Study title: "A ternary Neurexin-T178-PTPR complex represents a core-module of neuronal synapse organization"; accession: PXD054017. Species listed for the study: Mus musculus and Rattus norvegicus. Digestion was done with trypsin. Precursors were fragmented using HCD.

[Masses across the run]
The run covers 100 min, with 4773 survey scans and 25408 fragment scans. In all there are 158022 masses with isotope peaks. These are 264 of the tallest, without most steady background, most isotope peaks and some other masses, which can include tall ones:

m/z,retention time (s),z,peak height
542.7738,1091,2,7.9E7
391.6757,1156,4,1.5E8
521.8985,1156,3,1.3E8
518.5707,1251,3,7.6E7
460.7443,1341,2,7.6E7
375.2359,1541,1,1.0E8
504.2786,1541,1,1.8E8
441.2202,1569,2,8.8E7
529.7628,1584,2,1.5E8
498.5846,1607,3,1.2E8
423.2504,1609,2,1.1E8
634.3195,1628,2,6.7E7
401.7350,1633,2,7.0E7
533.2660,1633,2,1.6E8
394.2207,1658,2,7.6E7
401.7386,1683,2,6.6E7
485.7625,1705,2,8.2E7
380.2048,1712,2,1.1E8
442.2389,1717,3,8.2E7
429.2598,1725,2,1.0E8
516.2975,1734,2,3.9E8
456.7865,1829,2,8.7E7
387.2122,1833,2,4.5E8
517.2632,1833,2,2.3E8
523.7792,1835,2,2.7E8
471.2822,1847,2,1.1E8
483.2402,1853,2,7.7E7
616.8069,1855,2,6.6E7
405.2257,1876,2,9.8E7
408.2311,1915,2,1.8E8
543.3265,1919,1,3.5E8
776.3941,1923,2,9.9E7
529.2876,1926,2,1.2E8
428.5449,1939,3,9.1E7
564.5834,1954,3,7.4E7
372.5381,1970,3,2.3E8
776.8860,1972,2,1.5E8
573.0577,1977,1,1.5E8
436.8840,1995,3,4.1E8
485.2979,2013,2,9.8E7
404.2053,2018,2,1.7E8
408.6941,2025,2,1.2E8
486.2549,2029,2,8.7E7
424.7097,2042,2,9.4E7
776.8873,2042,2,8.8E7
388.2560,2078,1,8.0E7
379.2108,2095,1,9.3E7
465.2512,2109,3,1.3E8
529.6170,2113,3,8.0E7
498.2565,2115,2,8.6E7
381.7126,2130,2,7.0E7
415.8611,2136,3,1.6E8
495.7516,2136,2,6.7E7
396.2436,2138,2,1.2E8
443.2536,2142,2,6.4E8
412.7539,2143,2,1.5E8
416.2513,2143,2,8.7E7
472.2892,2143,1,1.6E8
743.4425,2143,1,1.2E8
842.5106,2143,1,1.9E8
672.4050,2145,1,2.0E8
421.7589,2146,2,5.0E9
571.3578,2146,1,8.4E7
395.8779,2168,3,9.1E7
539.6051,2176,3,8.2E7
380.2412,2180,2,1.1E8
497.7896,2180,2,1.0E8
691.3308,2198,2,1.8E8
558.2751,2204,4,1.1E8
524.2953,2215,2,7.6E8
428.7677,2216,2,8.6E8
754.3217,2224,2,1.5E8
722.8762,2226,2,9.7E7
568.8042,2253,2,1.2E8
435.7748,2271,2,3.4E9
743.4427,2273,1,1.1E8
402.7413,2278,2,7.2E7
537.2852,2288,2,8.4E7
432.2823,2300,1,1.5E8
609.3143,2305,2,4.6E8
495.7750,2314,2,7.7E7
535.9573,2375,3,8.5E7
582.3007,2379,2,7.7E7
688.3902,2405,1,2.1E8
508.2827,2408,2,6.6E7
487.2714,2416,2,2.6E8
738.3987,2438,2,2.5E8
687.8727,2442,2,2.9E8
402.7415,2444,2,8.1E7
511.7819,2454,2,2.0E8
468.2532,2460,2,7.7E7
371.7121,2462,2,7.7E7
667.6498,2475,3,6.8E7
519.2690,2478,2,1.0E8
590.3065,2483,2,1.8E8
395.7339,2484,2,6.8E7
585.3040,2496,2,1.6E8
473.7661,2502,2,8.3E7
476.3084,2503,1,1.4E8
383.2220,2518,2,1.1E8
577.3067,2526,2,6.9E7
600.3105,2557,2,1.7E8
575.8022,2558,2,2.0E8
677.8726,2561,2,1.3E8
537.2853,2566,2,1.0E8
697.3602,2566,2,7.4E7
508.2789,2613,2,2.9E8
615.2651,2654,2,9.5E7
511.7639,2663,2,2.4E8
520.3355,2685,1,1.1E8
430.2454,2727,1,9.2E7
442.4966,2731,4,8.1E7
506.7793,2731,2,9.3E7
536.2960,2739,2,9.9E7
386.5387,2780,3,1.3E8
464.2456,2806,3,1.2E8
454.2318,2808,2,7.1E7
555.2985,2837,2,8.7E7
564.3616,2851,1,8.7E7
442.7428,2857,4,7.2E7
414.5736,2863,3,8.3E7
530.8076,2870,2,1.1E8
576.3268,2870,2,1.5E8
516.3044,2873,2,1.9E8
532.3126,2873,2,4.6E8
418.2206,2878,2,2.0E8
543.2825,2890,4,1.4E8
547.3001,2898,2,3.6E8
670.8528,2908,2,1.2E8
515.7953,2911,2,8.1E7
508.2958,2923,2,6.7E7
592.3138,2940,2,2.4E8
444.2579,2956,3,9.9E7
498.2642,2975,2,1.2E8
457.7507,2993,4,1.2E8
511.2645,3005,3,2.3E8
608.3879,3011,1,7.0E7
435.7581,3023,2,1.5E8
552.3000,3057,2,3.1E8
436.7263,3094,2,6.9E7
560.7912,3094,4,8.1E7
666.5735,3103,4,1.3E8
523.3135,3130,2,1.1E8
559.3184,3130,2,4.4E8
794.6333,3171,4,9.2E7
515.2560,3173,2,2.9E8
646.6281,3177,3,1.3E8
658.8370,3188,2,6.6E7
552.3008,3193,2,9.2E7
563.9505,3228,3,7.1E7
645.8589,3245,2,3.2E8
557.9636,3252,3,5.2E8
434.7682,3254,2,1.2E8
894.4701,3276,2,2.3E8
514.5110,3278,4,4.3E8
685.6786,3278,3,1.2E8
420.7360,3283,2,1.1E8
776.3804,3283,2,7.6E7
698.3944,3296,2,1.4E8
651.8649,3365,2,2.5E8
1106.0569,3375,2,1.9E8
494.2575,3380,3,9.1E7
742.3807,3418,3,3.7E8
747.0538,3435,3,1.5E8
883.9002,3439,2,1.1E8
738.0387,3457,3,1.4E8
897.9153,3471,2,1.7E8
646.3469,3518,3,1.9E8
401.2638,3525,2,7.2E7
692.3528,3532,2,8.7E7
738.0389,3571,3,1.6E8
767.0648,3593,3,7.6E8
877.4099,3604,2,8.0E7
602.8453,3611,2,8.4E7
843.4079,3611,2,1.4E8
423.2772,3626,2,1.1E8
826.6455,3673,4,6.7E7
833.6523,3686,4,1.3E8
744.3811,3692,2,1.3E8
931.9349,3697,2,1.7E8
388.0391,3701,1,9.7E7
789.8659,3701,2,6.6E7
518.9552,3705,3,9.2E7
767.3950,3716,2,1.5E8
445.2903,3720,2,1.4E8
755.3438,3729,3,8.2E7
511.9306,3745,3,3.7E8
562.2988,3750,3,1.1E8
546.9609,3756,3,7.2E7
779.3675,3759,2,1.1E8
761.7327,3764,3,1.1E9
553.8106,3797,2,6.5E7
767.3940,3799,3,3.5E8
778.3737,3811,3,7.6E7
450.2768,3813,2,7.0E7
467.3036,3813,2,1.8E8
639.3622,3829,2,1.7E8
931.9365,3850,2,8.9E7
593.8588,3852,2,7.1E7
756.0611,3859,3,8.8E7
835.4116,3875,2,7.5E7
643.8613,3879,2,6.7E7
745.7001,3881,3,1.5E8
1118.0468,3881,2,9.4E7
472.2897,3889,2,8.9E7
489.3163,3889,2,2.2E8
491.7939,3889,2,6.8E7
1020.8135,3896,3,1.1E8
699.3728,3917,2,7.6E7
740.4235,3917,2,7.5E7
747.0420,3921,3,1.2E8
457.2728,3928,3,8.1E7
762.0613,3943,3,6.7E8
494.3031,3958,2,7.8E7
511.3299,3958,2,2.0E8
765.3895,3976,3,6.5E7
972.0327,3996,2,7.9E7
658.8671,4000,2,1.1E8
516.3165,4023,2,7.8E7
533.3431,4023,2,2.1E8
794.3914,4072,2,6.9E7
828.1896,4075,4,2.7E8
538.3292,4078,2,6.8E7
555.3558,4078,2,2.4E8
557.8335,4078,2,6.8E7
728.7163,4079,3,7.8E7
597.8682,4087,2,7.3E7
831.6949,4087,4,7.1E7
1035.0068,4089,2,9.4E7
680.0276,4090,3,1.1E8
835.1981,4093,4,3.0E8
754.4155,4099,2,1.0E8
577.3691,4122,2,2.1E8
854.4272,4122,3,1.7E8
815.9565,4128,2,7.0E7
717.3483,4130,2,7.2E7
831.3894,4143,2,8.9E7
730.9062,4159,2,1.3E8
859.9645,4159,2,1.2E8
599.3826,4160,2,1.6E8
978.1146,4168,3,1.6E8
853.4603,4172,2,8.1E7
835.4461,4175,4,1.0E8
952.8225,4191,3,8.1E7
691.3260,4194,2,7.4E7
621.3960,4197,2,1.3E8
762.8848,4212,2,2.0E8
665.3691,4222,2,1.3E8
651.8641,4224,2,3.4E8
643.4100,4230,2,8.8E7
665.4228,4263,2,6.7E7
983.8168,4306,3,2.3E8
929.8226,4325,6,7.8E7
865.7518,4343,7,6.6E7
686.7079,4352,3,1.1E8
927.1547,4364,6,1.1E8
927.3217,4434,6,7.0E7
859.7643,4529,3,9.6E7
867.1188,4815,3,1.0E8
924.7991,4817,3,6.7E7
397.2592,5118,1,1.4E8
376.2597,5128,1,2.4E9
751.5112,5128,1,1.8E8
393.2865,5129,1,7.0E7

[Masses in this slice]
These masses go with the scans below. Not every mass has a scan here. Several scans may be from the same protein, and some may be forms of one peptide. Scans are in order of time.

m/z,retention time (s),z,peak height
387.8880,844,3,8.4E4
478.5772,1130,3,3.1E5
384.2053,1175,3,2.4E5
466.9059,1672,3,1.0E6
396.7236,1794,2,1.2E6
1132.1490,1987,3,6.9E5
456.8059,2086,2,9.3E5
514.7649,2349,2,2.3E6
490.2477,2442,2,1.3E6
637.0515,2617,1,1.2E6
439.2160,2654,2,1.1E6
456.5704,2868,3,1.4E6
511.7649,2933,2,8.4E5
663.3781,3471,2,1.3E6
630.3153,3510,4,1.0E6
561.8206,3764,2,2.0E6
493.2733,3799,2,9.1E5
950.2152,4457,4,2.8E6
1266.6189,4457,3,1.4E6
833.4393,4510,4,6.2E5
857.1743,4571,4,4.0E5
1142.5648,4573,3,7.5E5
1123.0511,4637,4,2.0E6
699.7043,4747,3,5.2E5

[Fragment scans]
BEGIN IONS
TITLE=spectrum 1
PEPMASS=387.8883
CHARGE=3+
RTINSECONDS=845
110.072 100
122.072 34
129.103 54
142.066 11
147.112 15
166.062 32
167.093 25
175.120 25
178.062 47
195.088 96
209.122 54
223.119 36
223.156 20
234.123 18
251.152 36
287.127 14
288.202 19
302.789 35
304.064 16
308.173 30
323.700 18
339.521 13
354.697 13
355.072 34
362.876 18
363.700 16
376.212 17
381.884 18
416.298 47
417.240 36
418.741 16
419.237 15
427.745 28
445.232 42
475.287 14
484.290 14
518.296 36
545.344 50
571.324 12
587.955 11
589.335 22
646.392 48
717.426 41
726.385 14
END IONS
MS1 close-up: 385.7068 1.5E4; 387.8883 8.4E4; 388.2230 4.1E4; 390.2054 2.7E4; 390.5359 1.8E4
Peptide: GHIHATEIRK (confidence 0.99)
From: Kalirin (Kalrn, P97924, Rattus norvegicus)
Interpreted peaks: 110.07 H immonium, 129.10 y1-18, 147.11 y1, 167.09 a2, 195.09 b2, 223.12 b4(2+), 223.16 internal HI-28, 251.15 internal HI, 308.17 b3, 323.70 y5(2+), 381.88 precursor-18(3+), 416.30 y3, 417.24 a4, 418.74 y7-18(2+), 419.24 y7-17(2+), 427.75 y7(2+), 445.23 b4, 475.29 y8-18(2+), 484.29 y8(2+), 545.34 y4, 646.39 y5, 717.43 y6

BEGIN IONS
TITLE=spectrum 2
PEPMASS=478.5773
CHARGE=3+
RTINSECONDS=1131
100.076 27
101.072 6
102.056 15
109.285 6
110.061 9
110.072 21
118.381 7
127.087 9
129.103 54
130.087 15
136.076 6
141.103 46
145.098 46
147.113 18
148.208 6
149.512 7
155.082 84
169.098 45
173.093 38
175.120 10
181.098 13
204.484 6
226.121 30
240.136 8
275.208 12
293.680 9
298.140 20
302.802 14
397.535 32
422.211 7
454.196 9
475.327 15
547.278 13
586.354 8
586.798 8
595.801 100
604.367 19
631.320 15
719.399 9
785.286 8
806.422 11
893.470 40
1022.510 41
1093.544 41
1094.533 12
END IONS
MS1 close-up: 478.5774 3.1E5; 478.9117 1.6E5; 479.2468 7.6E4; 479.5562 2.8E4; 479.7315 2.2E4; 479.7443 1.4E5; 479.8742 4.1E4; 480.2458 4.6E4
Peptide: ATAPAESSDESIKK (confidence 0.99)
From: Kalirin (Kalrn, P97924, Rattus norvegicus)
Interpreted peaks: 102.06 E immonium, 129.10 y1-18, 130.09 y1-17, 141.10 internal AP-28, 145.10 a2, 147.11 y1, 155.08 b2-18, 169.10 internal AP, 173.09 b2, 226.12 b3-18, 240.14 internal APA, 275.21 y2, 293.68 y5-18(2+), 298.14 internal PAE, 397.54 y11(3+), 475.33 y4, 547.28 y10(2+), 586.35 y5-18, 586.80 y11-18(2+), 595.80 y11(2+), 604.37 y5, 631.32 y12(2+), 719.40 y6, 806.42 y7, 893.47 y8, 1022.51 y9, 1093.54 y10

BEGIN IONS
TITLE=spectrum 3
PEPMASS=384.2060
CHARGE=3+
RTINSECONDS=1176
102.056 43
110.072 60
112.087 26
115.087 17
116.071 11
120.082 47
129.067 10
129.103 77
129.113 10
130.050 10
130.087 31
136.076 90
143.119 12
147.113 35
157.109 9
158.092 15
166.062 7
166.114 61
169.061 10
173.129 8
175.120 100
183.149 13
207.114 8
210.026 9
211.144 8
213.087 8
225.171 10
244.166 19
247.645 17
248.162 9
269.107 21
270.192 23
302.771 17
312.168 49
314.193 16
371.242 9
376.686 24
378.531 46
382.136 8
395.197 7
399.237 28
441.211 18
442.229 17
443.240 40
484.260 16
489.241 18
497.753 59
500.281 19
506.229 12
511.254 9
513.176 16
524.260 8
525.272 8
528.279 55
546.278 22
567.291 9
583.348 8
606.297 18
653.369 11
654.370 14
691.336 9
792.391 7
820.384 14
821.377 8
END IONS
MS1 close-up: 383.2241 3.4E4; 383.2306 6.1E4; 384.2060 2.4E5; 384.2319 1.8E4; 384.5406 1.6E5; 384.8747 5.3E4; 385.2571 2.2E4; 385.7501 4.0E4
Peptide: RLEEYERR (confidence 0.99)
From: RAS protein activator like 2 (Rasal2, E9PW37, Mus musculus)
Interpreted peaks: 102.06 E immonium, 112.09 R-17 immonium, 129.11 a1, 136.08 Y immonium, 157.11 y1-18, 158.09 y1-17, 166.11 y2(2+), 175.12 y1, 270.19 b2, 312.17 y4(2+), 314.19 y2-17, 371.24 a3, 376.69 y5(2+), 378.53 precursor-17(3+), 399.24 b3, 441.21 y6(2+), 443.24 y3-17, 489.24 y7-17(2+), 497.75 y7(2+), 500.28 a4, 511.25 b4-17, 528.28 b4, 606.30 y4-17, 691.34 b5, 792.39 a6, 820.38 b6

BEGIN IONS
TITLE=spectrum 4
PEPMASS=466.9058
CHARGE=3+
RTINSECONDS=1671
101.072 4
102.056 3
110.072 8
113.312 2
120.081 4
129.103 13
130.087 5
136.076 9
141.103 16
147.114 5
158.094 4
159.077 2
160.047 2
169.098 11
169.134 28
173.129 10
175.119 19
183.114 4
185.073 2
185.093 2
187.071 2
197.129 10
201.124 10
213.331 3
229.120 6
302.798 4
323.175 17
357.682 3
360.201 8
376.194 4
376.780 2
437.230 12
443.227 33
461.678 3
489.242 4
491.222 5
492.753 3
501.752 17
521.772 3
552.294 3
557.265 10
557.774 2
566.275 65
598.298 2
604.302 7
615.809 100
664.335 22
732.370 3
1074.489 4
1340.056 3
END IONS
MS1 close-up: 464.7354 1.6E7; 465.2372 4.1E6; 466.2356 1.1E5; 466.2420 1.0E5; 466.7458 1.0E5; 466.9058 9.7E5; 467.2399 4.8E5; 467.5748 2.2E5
Peptide: APVEELDREGQR (confidence 0.99)
From: Kalirin (Kalrn, P97924, Rattus norvegicus)
Interpreted peaks: 101.07 Q immonium, 102.06 E immonium, 141.10 a2, 158.09 y1-17, 159.08 internal EG-28, 169.10 b2, 169.13 internal PV-28, 175.12 y1, 187.07 internal EG, 197.13 internal PV, 201.12 internal VE-28, 229.12 internal VE, 323.18 y5(2+), 360.20 y3, 437.23 y7(2+), 443.23 y11(3+), 489.24 y4, 501.75 y8(2+), 557.27 y9-18(2+), 566.28 y9(2+), 615.81 y10(2+), 664.34 y11(2+)

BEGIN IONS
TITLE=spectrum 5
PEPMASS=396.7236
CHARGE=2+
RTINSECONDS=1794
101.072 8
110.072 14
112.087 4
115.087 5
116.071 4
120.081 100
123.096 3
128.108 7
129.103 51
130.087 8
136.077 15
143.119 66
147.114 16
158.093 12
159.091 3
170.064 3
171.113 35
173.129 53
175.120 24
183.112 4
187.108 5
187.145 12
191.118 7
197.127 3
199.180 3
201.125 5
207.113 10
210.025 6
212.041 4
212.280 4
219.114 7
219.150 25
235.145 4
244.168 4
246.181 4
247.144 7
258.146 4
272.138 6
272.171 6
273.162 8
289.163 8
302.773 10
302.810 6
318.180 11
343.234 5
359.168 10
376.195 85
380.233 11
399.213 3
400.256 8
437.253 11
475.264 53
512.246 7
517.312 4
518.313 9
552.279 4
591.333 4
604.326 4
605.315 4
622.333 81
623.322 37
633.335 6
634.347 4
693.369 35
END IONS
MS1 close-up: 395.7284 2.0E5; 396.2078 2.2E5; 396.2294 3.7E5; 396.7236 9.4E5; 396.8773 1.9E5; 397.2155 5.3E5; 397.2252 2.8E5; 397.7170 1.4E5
Peptide: VAFVSGGR (confidence 0.99)
From: Kalirin (Kalrn, P97924, Rattus norvegicus)
Interpreted peaks: 112.09 R-17 immonium, 120.08 F immonium, 143.12 a2, 158.09 y1-17, 171.11 b2, 175.12 y1, 187.11 internal VS, 191.12 internal AF-28, 219.11 internal AF, 219.15 internal FV-28, 247.14 internal FV, 272.14 y3-17, 289.16 y3, 318.18 b3, 359.17 y4-17, 376.20 y4, 475.26 y5, 604.33 y6-18, 622.33 y6, 693.37 y7

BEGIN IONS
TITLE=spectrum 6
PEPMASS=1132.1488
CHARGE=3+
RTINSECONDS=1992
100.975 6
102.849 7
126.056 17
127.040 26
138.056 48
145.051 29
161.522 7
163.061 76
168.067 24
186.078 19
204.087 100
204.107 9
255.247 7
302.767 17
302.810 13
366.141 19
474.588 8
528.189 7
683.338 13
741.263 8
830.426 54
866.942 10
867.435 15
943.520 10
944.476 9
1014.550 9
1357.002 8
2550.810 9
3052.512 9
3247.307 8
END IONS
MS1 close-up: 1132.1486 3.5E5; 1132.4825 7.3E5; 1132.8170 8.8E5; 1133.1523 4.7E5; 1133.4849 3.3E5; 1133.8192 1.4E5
Peptide: no peptide assigned

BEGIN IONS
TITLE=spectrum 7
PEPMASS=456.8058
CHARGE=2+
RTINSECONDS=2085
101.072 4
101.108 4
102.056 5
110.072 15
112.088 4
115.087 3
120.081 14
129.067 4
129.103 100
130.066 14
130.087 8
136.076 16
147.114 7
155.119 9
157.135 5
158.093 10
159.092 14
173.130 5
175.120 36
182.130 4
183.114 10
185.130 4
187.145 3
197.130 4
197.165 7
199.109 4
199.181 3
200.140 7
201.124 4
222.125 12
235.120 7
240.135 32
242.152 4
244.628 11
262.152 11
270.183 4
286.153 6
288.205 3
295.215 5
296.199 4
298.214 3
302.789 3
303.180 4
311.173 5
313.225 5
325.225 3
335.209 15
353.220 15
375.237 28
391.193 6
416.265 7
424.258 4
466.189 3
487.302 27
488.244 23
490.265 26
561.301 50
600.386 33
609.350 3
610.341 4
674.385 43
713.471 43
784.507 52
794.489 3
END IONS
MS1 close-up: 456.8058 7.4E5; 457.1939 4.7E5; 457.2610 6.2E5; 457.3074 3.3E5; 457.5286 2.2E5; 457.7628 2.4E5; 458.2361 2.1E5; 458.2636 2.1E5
Peptide: KALLALQR (confidence 0.99)
From: Tetratricopeptide repeat protein 7B (Ttc7b, A0A8I6A7F1, Rattus norvegicus)
Interpreted peaks: 101.07 Q immonium, 101.11 a1, 112.09 R-17 immonium, 158.09 y1-17, 175.12 y1, 182.13 b2-18, 183.11 b2-17, 200.14 b2, 286.15 y2-17, 295.22 b3-18, 296.20 b3-17, 298.21 internal ALL, 303.18 y2, 313.23 b3, 416.27 y3, 487.30 y4, 600.39 y5, 713.47 y6, 784.51 y7

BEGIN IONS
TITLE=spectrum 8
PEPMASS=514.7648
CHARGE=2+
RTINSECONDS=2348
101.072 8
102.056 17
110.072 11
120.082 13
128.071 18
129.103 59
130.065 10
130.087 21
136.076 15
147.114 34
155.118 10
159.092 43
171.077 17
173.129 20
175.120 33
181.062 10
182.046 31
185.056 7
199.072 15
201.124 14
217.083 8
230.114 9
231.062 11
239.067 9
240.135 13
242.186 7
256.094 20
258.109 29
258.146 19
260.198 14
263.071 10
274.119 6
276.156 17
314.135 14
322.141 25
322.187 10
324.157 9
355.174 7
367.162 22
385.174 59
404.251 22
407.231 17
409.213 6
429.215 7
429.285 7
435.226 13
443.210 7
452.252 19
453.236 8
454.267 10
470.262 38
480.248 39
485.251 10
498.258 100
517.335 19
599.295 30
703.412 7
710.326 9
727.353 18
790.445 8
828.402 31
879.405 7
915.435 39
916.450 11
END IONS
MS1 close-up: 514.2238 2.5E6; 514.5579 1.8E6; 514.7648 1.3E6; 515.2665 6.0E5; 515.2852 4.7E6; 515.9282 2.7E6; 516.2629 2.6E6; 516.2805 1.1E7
Peptide: LSTQNYFR (confidence 0.99)
From: Netrin receptor UNC5A (Unc5a, O08721, Rattus norvegicus)
Interpreted peaks: 101.07 Q immonium, 120.08 F immonium, 136.08 Y immonium, 173.13 a2, 175.12 y1, 201.12 b2, 322.19 y2, 485.25 y3, 599.30 y4, 710.33 y5-17, 727.35 y5, 828.40 y6, 915.44 y7

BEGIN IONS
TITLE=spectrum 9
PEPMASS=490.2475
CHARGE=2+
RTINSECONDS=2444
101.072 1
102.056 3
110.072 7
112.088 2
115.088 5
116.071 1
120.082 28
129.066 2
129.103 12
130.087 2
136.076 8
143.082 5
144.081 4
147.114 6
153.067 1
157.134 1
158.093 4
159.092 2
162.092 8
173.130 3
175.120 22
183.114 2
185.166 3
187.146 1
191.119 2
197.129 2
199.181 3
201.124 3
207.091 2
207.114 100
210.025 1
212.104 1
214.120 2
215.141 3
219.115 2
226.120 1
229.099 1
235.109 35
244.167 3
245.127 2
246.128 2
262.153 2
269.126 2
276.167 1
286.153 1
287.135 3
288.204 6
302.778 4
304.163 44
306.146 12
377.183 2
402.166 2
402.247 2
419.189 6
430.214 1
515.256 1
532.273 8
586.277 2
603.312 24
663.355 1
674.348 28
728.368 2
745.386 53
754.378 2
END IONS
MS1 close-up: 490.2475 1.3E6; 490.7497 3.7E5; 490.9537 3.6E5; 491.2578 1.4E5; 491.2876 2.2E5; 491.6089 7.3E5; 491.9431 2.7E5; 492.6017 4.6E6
Peptide: SFAAALDER (confidence 0.99)
From: Kalirin (Kalrn, P97924, Rattus norvegicus)
Interpreted peaks: 102.06 E immonium, 112.09 R-17 immonium, 115.09 internal AA-28, 120.08 F immonium, 143.08 internal AA, 158.09 y1-17, 175.12 y1, 191.12 internal FA-28, 207.11 a2, 214.12 internal AAA, 219.12 internal FA, 235.11 b2, 286.15 y2-18, 287.14 y2-17, 304.16 y2, 306.15 b3, 377.18 b4, 402.17 y3-17, 419.19 y3, 430.21 b5-18, 532.27 y4, 603.31 y5, 674.35 y6, 745.39 y7

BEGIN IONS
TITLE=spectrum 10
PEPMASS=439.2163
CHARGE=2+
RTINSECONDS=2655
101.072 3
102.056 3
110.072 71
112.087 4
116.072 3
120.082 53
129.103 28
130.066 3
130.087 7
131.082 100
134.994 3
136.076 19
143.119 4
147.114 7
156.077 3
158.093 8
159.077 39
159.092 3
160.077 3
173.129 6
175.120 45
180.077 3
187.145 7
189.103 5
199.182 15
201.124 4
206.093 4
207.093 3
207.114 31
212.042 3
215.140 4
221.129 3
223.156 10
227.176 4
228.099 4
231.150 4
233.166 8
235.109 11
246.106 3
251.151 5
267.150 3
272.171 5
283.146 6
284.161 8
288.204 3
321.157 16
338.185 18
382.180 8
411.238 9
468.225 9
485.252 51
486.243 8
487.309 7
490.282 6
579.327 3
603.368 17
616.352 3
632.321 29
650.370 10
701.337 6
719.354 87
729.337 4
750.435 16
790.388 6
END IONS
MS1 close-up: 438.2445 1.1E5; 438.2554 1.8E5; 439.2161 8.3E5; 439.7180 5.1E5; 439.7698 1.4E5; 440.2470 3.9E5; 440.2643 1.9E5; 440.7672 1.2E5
Peptide: SASFFYR (confidence 0.99)
From: Transmembrane protein 130 (Tmem130, A0ABK0M060, Rattus norvegicus)
Interpreted peaks: 112.09 R-17 immonium, 120.08 F immonium, 131.08 a2, 136.08 Y immonium, 158.09 y1-17, 159.08 b2, 175.12 y1, 207.11 internal SF-28, 228.10 b3-18, 235.11 internal SF, 246.11 b3, 321.16 y2-17, 338.19 y2, 382.18 internal SFF, 468.23 y3-17, 485.25 y3, 632.32 y4, 701.34 y5-18, 719.35 y5, 790.39 y6

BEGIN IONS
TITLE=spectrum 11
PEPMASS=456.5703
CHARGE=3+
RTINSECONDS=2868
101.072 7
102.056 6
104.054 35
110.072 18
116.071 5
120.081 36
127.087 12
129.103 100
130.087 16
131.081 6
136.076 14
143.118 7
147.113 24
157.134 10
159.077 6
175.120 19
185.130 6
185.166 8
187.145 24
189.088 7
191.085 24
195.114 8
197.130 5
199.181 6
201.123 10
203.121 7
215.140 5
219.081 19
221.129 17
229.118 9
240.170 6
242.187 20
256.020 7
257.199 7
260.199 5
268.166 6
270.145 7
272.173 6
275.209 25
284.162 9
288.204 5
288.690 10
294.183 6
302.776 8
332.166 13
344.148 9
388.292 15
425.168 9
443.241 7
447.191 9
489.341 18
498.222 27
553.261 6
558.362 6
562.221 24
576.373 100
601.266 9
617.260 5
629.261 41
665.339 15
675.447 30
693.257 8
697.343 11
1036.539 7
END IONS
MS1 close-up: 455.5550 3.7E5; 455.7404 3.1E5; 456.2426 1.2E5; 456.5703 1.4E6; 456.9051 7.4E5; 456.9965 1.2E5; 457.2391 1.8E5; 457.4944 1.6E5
Peptide: M(+15.99)ALDDMVSTLKK (confidence 0.99)
From: T-complex protein 1 subunit gamma (Cct3, Q6P502, Rattus norvegicus)
Interpreted peaks: 104.05 M immonium, 129.10 y1-18, 130.09 y1-17, 147.11 y1, 191.09 a2, 219.08 b2, 257.20 y2-18, 268.17 b3-64, 275.21 y2, 288.69 y5(2+), 332.17 b3, 344.15 internal LDD, 388.29 y3, 447.19 b4, 489.34 y4, 498.22 b5-64, 558.36 y5-18, 562.22 b5, 576.37 y5, 629.26 b6-64, 675.45 y6, 693.26 b6, 1036.54 y9

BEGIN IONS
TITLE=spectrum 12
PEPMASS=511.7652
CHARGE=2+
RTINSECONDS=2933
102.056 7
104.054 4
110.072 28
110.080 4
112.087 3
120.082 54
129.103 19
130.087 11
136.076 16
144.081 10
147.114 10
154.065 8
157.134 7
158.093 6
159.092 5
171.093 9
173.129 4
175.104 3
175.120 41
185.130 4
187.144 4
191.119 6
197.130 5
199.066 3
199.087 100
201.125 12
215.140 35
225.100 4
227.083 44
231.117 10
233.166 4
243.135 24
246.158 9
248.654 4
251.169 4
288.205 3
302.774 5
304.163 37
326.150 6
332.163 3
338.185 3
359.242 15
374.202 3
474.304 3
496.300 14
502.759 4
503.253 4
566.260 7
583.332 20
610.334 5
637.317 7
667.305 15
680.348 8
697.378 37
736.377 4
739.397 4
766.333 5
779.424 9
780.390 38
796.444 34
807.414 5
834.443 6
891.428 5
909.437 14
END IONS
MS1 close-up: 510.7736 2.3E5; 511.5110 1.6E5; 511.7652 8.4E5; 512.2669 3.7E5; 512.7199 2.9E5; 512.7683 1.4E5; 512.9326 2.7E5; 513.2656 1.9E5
Peptide: IELTFDER (confidence 0.99)
From: Neuropilin and tolloid-like protein 2 (Neto2, Q8BNJ6, Mus musculus)
Interpreted peaks: 102.06 E immonium, 112.09 R-17 immonium, 120.08 F immonium, 158.09 y1-17, 175.12 y1, 215.14 a2, 243.14 b2, 304.16 y2, 502.76 precursor-18(2+), 503.25 precursor-17(2+), 566.26 y4, 667.31 y5, 780.39 y6, 891.43 y7-18, 909.44 y7

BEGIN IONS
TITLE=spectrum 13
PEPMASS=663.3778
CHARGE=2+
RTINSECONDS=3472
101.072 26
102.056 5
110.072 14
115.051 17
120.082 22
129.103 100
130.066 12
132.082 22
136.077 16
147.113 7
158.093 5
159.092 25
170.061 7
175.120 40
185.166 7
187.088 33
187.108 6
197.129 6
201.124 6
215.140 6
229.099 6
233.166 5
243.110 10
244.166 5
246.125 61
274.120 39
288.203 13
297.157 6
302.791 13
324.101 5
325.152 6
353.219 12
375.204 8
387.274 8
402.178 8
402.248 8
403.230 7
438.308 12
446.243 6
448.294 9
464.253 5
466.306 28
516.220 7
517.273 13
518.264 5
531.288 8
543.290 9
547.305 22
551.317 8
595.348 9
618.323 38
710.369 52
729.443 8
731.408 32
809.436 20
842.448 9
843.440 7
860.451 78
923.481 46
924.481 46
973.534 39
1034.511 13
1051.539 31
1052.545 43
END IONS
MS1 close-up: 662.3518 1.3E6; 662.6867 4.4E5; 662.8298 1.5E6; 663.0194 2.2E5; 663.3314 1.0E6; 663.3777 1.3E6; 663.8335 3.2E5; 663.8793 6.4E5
Peptide: (-18.01)-EIKIEISELNR (confidence 0.70)
From: Keratin, type II cytoskeletal 2 epidermal (KRT2, P35908, Homo sapiens) (or a close relative), a common contaminant, if the peptide is right
Interpreted peaks: 102.06 E immonium, 158.09 y1-17, 175.12 y1, 197.13 a2, 353.22 b3, 402.25 y3, 438.31 a4, 448.29 b4-18, 466.31 b4, 531.29 y4, 551.32 y9(2+), 595.35 b5, 618.32 y5, 731.41 y6, 842.45 y7-18, 860.45 y7, 973.53 y8

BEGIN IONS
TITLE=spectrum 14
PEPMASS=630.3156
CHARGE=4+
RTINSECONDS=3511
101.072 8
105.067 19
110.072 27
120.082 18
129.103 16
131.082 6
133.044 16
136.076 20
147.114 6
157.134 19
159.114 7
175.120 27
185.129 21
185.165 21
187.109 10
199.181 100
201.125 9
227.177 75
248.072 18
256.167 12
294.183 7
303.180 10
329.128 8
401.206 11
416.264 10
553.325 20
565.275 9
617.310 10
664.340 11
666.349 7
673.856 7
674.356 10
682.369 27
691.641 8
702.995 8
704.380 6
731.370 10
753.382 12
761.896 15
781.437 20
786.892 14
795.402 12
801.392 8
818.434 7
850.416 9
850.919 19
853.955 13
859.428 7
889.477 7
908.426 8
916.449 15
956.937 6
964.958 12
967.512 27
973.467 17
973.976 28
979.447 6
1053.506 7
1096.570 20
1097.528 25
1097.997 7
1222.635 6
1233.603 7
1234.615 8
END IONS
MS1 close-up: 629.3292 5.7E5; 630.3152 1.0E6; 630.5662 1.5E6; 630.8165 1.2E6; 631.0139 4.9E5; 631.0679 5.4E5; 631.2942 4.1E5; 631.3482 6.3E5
Peptide: ILVSC(+57.02)NNQQDLHEWVEHLQR (confidence 0.99)
From: Rho guanine nucleotide exchange factor 7 (Arhgef7, A0A8I6AP31, Rattus norvegicus)
Interpreted peaks: 101.07 Q immonium, 110.07 H immonium, 133.04 C(cam) immonium, 159.11 internal VS-28, 175.12 y1, 187.11 internal VS, 199.18 a2, 227.18 b2, 248.07 internal SC(+57.02), 303.18 y2, 416.26 y3, 553.33 y4, 617.31 y9(2+), 673.86 y10(2+), 674.36 y10(2+) iso1, 682.37 y5, 731.37 y11(2+), 781.44 y6, 786.89 y12-17(2+), 795.40 y12(2+), 801.39 b7, 850.42 y13-18(2+), 850.92 y13-17(2+), 859.43 y13(2+), 916.45 y14(2+), 964.96 y15-17(2+), 967.51 y7, 973.47 y15(2+), 973.98 y15(2+) iso1, 1096.57 y8, 1233.60 y9, 1234.62 y9 iso1

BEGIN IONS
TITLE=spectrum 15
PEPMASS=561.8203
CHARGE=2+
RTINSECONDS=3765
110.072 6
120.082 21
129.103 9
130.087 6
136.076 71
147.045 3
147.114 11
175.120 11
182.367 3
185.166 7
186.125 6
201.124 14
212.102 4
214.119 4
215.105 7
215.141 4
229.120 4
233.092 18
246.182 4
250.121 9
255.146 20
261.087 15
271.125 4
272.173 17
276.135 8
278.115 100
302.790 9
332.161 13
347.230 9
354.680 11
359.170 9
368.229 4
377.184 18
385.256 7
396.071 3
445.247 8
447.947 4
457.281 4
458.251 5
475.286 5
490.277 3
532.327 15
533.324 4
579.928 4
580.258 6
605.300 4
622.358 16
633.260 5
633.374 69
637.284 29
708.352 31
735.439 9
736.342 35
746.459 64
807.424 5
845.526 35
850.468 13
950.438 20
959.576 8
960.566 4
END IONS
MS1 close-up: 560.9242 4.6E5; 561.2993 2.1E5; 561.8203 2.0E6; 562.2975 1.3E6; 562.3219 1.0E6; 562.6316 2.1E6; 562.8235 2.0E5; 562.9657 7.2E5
Peptide: YNVITFLPR (confidence 0.99)
From: Phospholipid-transporting ATPase IA (Atp8a1, P70704, Mus musculus)
Interpreted peaks: 120.08 F immonium, 136.08 Y immonium, 175.12 y1, 186.13 internal NV-28, 214.12 internal NV, 215.14 internal IT, 250.12 a2, 255.15 y2-17, 261.09 b2-17, 272.17 y2, 278.12 b2, 359.17 b3-18, 368.23 y3-17, 377.18 b3, 385.26 y3, 532.33 y4, 633.37 y5, 746.46 y6, 845.53 y7, 959.58 y8
Probably mixed in: MRYEGVVDIFQTVK, 3+, precursor 562.30. Ions: 147.11 y1, 246.18 y2, 347.23 y3, 475.29 y4, 580.26 b4, 622.36 y5, 637.28 b5, 735.44 y6, 850.47 y7

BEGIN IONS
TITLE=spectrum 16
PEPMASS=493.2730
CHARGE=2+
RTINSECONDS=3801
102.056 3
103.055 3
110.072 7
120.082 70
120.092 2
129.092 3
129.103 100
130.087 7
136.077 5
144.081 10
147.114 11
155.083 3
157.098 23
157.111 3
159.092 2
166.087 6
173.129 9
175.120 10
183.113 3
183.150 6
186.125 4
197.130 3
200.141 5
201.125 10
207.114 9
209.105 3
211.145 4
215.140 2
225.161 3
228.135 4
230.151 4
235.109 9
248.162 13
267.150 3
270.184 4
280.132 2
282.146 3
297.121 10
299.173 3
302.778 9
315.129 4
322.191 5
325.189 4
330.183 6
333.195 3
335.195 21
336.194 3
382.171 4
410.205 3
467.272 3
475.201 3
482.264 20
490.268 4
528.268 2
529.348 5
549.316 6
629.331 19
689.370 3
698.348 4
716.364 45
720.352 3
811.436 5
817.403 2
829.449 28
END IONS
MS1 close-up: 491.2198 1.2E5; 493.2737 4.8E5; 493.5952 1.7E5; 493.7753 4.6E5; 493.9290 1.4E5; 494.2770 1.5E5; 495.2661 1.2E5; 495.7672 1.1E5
Peptide: GVLSFFSTK (confidence 0.99)
From: DNA polymerase iota (Poli, Q6R3M4, Mus musculus)
Interpreted peaks: 120.08 F immonium, 129.10 a2, 130.09 y1-17, 147.11 y1, 157.10 b2, 173.13 internal LS-28, 183.11 internal LS-18, 201.13 internal LS, 207.11 internal SF-28, 230.15 y2-18, 235.11 internal SF, 248.16 y2, 270.18 b3, 335.20 y3, 482.26 y4, 629.33 y5, 698.35 y6-18, 716.36 y6, 811.44 y7-18, 829.45 y7
Probably mixed in: AHLLNIPSWNWK, 3+, precursor 493.60. Ions: 209.11 b2, 322.19 b3, 333.20 y2, 549.32 b5, 720.35 y5, 817.40 y6

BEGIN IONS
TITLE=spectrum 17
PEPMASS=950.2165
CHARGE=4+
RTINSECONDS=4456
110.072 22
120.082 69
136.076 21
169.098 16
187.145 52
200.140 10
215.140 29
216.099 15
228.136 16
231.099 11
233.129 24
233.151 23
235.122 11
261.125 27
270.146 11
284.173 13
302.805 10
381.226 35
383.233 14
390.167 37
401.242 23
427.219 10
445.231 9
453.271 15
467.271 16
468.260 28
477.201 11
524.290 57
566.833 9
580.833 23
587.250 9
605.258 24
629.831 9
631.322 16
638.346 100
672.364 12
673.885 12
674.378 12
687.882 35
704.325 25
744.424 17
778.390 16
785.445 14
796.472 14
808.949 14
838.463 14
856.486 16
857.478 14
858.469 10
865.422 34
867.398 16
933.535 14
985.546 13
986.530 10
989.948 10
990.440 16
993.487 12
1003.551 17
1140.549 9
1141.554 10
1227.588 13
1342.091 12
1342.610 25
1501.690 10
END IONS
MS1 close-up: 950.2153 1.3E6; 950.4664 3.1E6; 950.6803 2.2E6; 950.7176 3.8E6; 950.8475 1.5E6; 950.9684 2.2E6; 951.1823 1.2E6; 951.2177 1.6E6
Peptide: TLTEINIAFLPYESQVYSLDSADSFQSFYSPHK (confidence 0.99)
From: Syntaxin-binding protein 1 (Stxbp1, O08599, Mus musculus)
Interpreted peaks: 110.07 H immonium, 120.08 F immonium, 136.08 Y immonium, 187.15 a2, 200.14 internal IN-28, 215.14 b2, 216.10 internal SQ, 228.14 internal IN, 231.10 internal TE, 233.13 internal PY-28, 235.12 internal PH, 261.13 internal PY, 284.17 y2, 381.23 y3, 390.17 internal PYE, 427.22 b4-18, 445.23 b4, 468.26 y4, 477.20 internal PYES, 605.26 internal PYESQ, 631.32 y5, 672.36 b6, 704.33 internal PYESQV, 778.39 y6, 785.45 b7, 838.46 b8-18, 856.49 b8, 865.42 y7, 985.55 b9-18, 986.53 b9-17, 989.95 y17(2+), 993.49 y8, 1003.55 b9, 1140.55 y9, 1141.55 y9 iso1, 1227.59 y10, 1342.61 y11

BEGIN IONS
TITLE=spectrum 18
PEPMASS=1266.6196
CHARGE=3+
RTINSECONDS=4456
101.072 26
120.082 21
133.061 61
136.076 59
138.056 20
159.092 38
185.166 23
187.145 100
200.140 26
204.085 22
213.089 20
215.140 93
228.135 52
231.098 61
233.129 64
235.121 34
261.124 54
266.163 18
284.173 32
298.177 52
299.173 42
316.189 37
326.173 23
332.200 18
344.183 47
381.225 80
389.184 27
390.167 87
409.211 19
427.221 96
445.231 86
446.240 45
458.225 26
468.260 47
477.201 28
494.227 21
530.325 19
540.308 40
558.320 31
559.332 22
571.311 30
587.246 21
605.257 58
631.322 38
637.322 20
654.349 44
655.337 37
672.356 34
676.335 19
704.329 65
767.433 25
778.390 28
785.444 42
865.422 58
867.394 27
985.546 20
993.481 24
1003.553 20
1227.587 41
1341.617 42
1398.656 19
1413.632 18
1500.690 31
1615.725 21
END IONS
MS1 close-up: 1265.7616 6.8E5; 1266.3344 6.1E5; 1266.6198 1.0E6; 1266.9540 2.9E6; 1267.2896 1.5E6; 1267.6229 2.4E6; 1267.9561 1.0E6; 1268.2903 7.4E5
The same neutral mass as scan 17, at another charge and at about the same time. Recurring here: that scan's y2, y3, y4, y5, y6, y7, y8 and y10.
Peptide: TLTEINIAFLPYESQVYSLDSADSFQSFYSPHK (confidence 0.99)
From: Syntaxin-binding protein 1 (Stxbp1, O08599, Mus musculus)
Interpreted peaks: 101.07 Q immonium, 120.08 F immonium, 136.08 Y immonium, 187.15 a2, 200.14 internal IN-28, 213.09 internal TE-18, 215.14 b2, 228.14 internal IN, 231.10 internal TE, 233.13 internal PY-28, 235.12 internal PH, 261.12 internal PY, 266.16 y2-18, 284.17 y2, 298.18 b3-18, 299.17 internal NIA, 316.19 b3, 326.17 internal LTE-18, 332.20 internal IAF, 344.18 internal LTE, 381.23 y3, 390.17 internal PYE, 427.22 b4-18, 445.23 b4, 446.24 internal NIAF, 458.23 internal TEIN, 468.26 y4, 477.20 internal PYES, 530.33 a5, 540.31 b5-18, 558.32 b5, 605.26 internal PYESQ, 631.32 y5, 654.35 b6-18, 655.34 b6-17, 672.36 b6, 704.33 internal PYESQV, 767.43 b7-18, 778.39 y6, 785.44 b7, 865.42 y7, 985.55 b9-18, 993.48 y8, 1003.55 b9, 1227.59 y10, 1341.62 y23(2+), 1413.63 y12, 1500.69 y13, 1615.73 y14

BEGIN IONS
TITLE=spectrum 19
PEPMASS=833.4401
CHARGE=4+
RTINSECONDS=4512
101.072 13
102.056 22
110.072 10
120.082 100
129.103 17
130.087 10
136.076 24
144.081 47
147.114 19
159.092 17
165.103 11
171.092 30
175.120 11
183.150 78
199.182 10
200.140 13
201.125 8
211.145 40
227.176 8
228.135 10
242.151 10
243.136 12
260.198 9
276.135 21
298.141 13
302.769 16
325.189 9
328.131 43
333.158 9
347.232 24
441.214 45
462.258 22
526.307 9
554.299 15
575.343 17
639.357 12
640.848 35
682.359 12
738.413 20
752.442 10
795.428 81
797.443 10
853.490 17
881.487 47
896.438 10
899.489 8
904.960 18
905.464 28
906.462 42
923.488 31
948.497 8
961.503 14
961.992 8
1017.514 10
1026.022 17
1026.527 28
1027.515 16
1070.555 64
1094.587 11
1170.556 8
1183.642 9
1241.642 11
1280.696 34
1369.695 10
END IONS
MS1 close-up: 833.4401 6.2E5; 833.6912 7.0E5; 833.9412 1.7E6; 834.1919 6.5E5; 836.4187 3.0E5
Peptide: (+27.99)-WELLQQMNVGTRPINLEPIFQGYIDSLK (confidence 0.50) / WELLQQMNVGT(+27.99)RPINLEPIFQGYIDSLK (confidence 0.05)
Localization is not certain.
From: Keratin, type II cytoskeletal 2 epidermal (KRT2, P35908, Homo sapiens) (or a close relative), a common contaminant, if the peptide is right
Interpreted peaks (first sequence): 101.07 Q immonium, 102.06 E immonium, 120.08 F immonium, 129.10 y1-18, 130.09 y1-17, 136.08 Y immonium, 147.11 y1, 159.09 W immonium, 183.15 internal PI-28, 199.18 internal LL-28, 200.14 internal IN-28, 201.13 internal SL, 211.15 internal PI, 227.18 internal LL, 228.14 internal IN, 242.15 internal LQ, 243.14 internal EL, 260.20 y2, 276.14 internal FQ, 325.19 internal PIN, 333.16 internal FQG, 347.23 y3, 462.26 y4, 575.34 y5, 640.85 y11(2+), 738.41 y6, 795.43 y7, 904.96 b15(2+), 905.46 b15(2+) iso1, 906.46 y8-17, 923.49 y8, 961.50 b16(2+), 1017.51 b17-17(2+), 1026.02 b17(2+), 1026.53 b17(2+) iso1, 1070.56 y9, 1170.56 b9, 1183.64 y10, 1280.70 y11, 1369.70 b23-18(2+)

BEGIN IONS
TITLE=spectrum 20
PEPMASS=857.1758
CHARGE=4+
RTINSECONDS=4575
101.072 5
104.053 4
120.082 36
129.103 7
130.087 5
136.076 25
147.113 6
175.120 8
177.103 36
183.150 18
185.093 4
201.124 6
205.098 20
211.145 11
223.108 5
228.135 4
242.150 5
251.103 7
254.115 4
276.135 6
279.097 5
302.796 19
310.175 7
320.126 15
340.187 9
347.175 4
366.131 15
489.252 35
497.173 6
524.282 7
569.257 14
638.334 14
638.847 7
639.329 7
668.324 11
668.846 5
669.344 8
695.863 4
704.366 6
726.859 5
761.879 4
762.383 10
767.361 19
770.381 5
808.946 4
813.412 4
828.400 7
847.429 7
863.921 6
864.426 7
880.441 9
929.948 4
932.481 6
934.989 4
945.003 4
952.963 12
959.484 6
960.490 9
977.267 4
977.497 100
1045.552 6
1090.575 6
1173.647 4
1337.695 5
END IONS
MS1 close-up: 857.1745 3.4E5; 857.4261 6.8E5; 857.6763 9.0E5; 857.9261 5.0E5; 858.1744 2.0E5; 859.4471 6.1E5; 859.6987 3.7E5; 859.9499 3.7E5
Peptide: GFDPSSPVLHELTFQAMSYDLLPIENDVYK (confidence 0.90)
From: Syntaxin-binding protein 1 (Stxbp1, O08599, Mus musculus)
Interpreted peaks: 101.07 Q immonium, 104.05 M immonium, 120.08 F immonium, 129.10 y1-18, 130.09 y1-17, 136.08 Y immonium, 147.11 y1, 177.10 a2, 183.15 internal LP-28, 185.09 internal PS, 205.10 b2, 211.15 internal LP, 223.11 internal SY-28, 251.10 internal SY, 276.14 internal FQ, 279.10 internal YD, 310.18 y2, 320.13 b3, 340.19 internal PIE, 347.18 internal FQA, 366.13 internal SYD, 489.25 y8(2+), 497.17 internal MSYD, 569.26 internal PIEND, 668.32 internal PIENDV, 767.36 y6, 828.40 b15(2+), 863.92 b16(2+), 864.43 b16(2+) iso1, 880.44 y7, 959.48 y8-18, 977.50 y8, 1090.58 y9

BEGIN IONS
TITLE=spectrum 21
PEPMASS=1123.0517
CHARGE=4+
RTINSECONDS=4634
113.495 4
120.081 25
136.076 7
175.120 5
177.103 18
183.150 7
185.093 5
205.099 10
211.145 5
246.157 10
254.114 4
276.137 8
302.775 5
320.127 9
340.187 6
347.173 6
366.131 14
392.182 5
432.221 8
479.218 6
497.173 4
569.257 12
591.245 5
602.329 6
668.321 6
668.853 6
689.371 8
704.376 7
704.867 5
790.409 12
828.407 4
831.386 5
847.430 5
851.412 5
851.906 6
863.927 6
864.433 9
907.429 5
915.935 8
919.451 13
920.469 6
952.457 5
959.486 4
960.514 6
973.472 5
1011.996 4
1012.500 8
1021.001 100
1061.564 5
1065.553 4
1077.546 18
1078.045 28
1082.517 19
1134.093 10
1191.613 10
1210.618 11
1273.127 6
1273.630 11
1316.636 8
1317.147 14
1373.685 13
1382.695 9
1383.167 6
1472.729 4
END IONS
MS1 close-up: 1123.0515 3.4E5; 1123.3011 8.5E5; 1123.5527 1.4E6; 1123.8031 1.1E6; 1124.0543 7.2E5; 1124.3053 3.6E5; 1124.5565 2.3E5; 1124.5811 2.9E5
Compared with scan 20, the neutral mass is about 1063.50 Da heavier. The peaks in common include scan 20's b2, b3, b15(2+) and b16(2+). Shifted by that mass, divided by the ion's charge: scan 20's y1 to 1210.62 (y11 here), y2 to 1373.69 (y12 here), y8(2+) to 1021.00 (y18(2+) here).
Peptide: GFDPSSPVLHELTFQAMSYDLLPIENDVYKYETSGIGEAR (confidence 0.99)
From: Syntaxin-binding protein 1 (Stxbp1, O08599, Mus musculus)
Interpreted peaks: 120.08 F immonium, 136.08 Y immonium, 175.12 y1, 177.10 a2, 183.15 internal LP-28, 185.09 internal PS, 205.10 b2, 211.15 internal LP, 246.16 y2, 276.14 internal FQ, 320.13 b3, 340.19 internal PIE, 347.17 internal FQA, 366.13 internal SYD, 392.18 internal YDL, 432.22 y4, 479.22 internal SYDL, 497.17 internal MSYD, 569.26 internal PIEND, 591.25 b6, 602.33 y6, 689.37 y7, 790.41 y8, 828.41 b15(2+), 851.41 y15(2+), 863.93 b16(2+), 864.43 b16(2+) iso1, 907.43 y16-17(2+), 915.94 y16(2+), 919.45 y9, 1012.00 y18-18(2+), 1012.50 y18-17(2+), 1021.00 y18(2+), 1077.55 y19(2+), 1078.05 y19(2+) iso1, 1082.52 y10, 1134.09 y20(2+), 1191.61 y21(2+), 1210.62 y11, 1273.13 y22(2+), 1273.63 b23(2+), 1316.64 y23(2+), 1317.15 y23(2+) iso1, 1373.69 y12, 1472.73 y13

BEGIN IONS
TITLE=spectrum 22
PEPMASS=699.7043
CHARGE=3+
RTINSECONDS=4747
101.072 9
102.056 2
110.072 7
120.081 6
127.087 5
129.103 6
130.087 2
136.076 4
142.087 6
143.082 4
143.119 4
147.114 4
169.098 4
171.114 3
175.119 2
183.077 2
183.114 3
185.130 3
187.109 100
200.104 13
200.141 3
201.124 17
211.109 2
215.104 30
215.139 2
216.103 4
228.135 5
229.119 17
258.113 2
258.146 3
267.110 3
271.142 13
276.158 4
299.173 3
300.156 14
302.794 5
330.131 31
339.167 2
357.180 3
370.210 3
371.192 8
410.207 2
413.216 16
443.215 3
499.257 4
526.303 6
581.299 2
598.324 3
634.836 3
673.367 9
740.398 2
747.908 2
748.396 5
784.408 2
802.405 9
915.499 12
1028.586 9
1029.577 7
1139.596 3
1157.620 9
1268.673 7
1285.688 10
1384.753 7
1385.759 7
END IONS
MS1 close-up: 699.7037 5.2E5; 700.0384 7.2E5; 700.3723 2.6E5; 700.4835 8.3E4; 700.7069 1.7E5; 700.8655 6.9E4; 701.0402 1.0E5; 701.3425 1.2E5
Peptide: DVDLAAQVQELLEFLHEK (confidence 0.99)
From: Kalirin (Kalrn, P97924, Rattus norvegicus)
Interpreted peaks: 101.07 Q immonium, 102.06 E immonium, 110.07 H immonium, 120.08 F immonium, 129.10 y1-18, 130.09 y1-17, 143.08 internal AA, 147.11 y1, 185.13 internal LA, 187.11 a2, 200.10 internal AQ, 200.14 internal QV-28, 201.12 internal DL-28, 215.10 b2, 228.14 internal QV, 229.12 internal DL, 258.15 y2-18, 267.11 internal HE, 271.14 internal AAQ, 276.16 y2, 299.17 internal AQV, 300.16 internal DLA, 330.13 b3, 339.17 internal VQE-18, 357.18 internal VQE, 370.21 internal AAQV, 371.19 internal QEL, 413.22 y3, 443.22 b4, 526.30 y4, 634.84 y10-17(2+), 673.37 y5, 747.91 y12-18(2+), 748.40 y12-17(2+), 784.41 y6-18, 802.41 y6, 915.50 y7, 1028.59 y8, 1157.62 y9, 1268.67 y10-17, 1285.69 y10, 1384.75 y11, 1385.76 y11 iso1

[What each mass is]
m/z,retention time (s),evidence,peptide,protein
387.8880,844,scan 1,GHIHATEIRK,Kalrn
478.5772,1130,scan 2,ATAPAESSDESIKK,Kalrn
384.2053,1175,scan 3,RLEEYERR,Rasal2
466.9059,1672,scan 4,APVEELDREGQR,Kalrn
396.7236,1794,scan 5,VAFVSGGR,Kalrn
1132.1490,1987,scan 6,no label,-
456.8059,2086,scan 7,KALLALQR,Ttc7b
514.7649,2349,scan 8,LSTQNYFR,Unc5a
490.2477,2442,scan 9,SFAAALDER,Kalrn
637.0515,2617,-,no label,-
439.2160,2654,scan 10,SASFFYR,Tmem130
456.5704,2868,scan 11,M(+15.99)ALDDMVSTLKK,Cct3
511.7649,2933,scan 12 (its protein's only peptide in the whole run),IELTFDER,Neto2 (rests on one peptide)
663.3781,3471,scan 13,(-18.01)-EIKIEISELNR (uncertain),"KRT2 of Homo sapiens (or a close relative), a contaminant, if the peptide is right"
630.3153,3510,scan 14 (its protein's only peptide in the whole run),ILVSC(+57.02)NNQQDLHEWVEHLQR,Arhgef7 (rests on one peptide)
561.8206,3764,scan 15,YNVITFLPR,Atp8a1
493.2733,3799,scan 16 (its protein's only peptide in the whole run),GVLSFFSTK,Poli (rests on one peptide)
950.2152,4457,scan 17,TLTEINIAFLPYESQVYSLDSADSFQSFYSPHK,Stxbp1
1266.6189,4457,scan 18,TLTEINIAFLPYESQVYSLDSADSFQSFYSPHK,Stxbp1
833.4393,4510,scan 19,(+27.99)-WELLQQMNVGTRPINLEPIFQGYIDSLK (only a guess),"KRT2 of Homo sapiens (or a close relative), a contaminant, if the peptide is right"
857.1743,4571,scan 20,GFDPSSPVLHELTFQAMSYDLLPIENDVYK,Stxbp1
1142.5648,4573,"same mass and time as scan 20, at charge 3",GFDPSSPVLHELTFQAMSYDLLPIENDVYK,Stxbp1
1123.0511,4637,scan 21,GFDPSSPVLHELTFQAMSYDLLPIENDVYKYETSGIGEAR,Stxbp1
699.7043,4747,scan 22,DVDLAAQVQELLEFLHEK,Kalrn

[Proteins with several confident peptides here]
- Scans 1, 2, 4, 5, 9 and 22: 6 peptides of Kalirin (Kalrn, P97924, Rattus norvegicus). These scans cover residues 25-32, 222-233, 384-392, 836-853, 1175-1184 and 2359-2372 of its 2959 residues.
- Scans 17, 18, 20 and 21: 3 peptides of Syntaxin-binding protein 1 (Stxbp1, O08599, Mus musculus). These scans cover residues 129-161 and 236-275 of its 594 residues.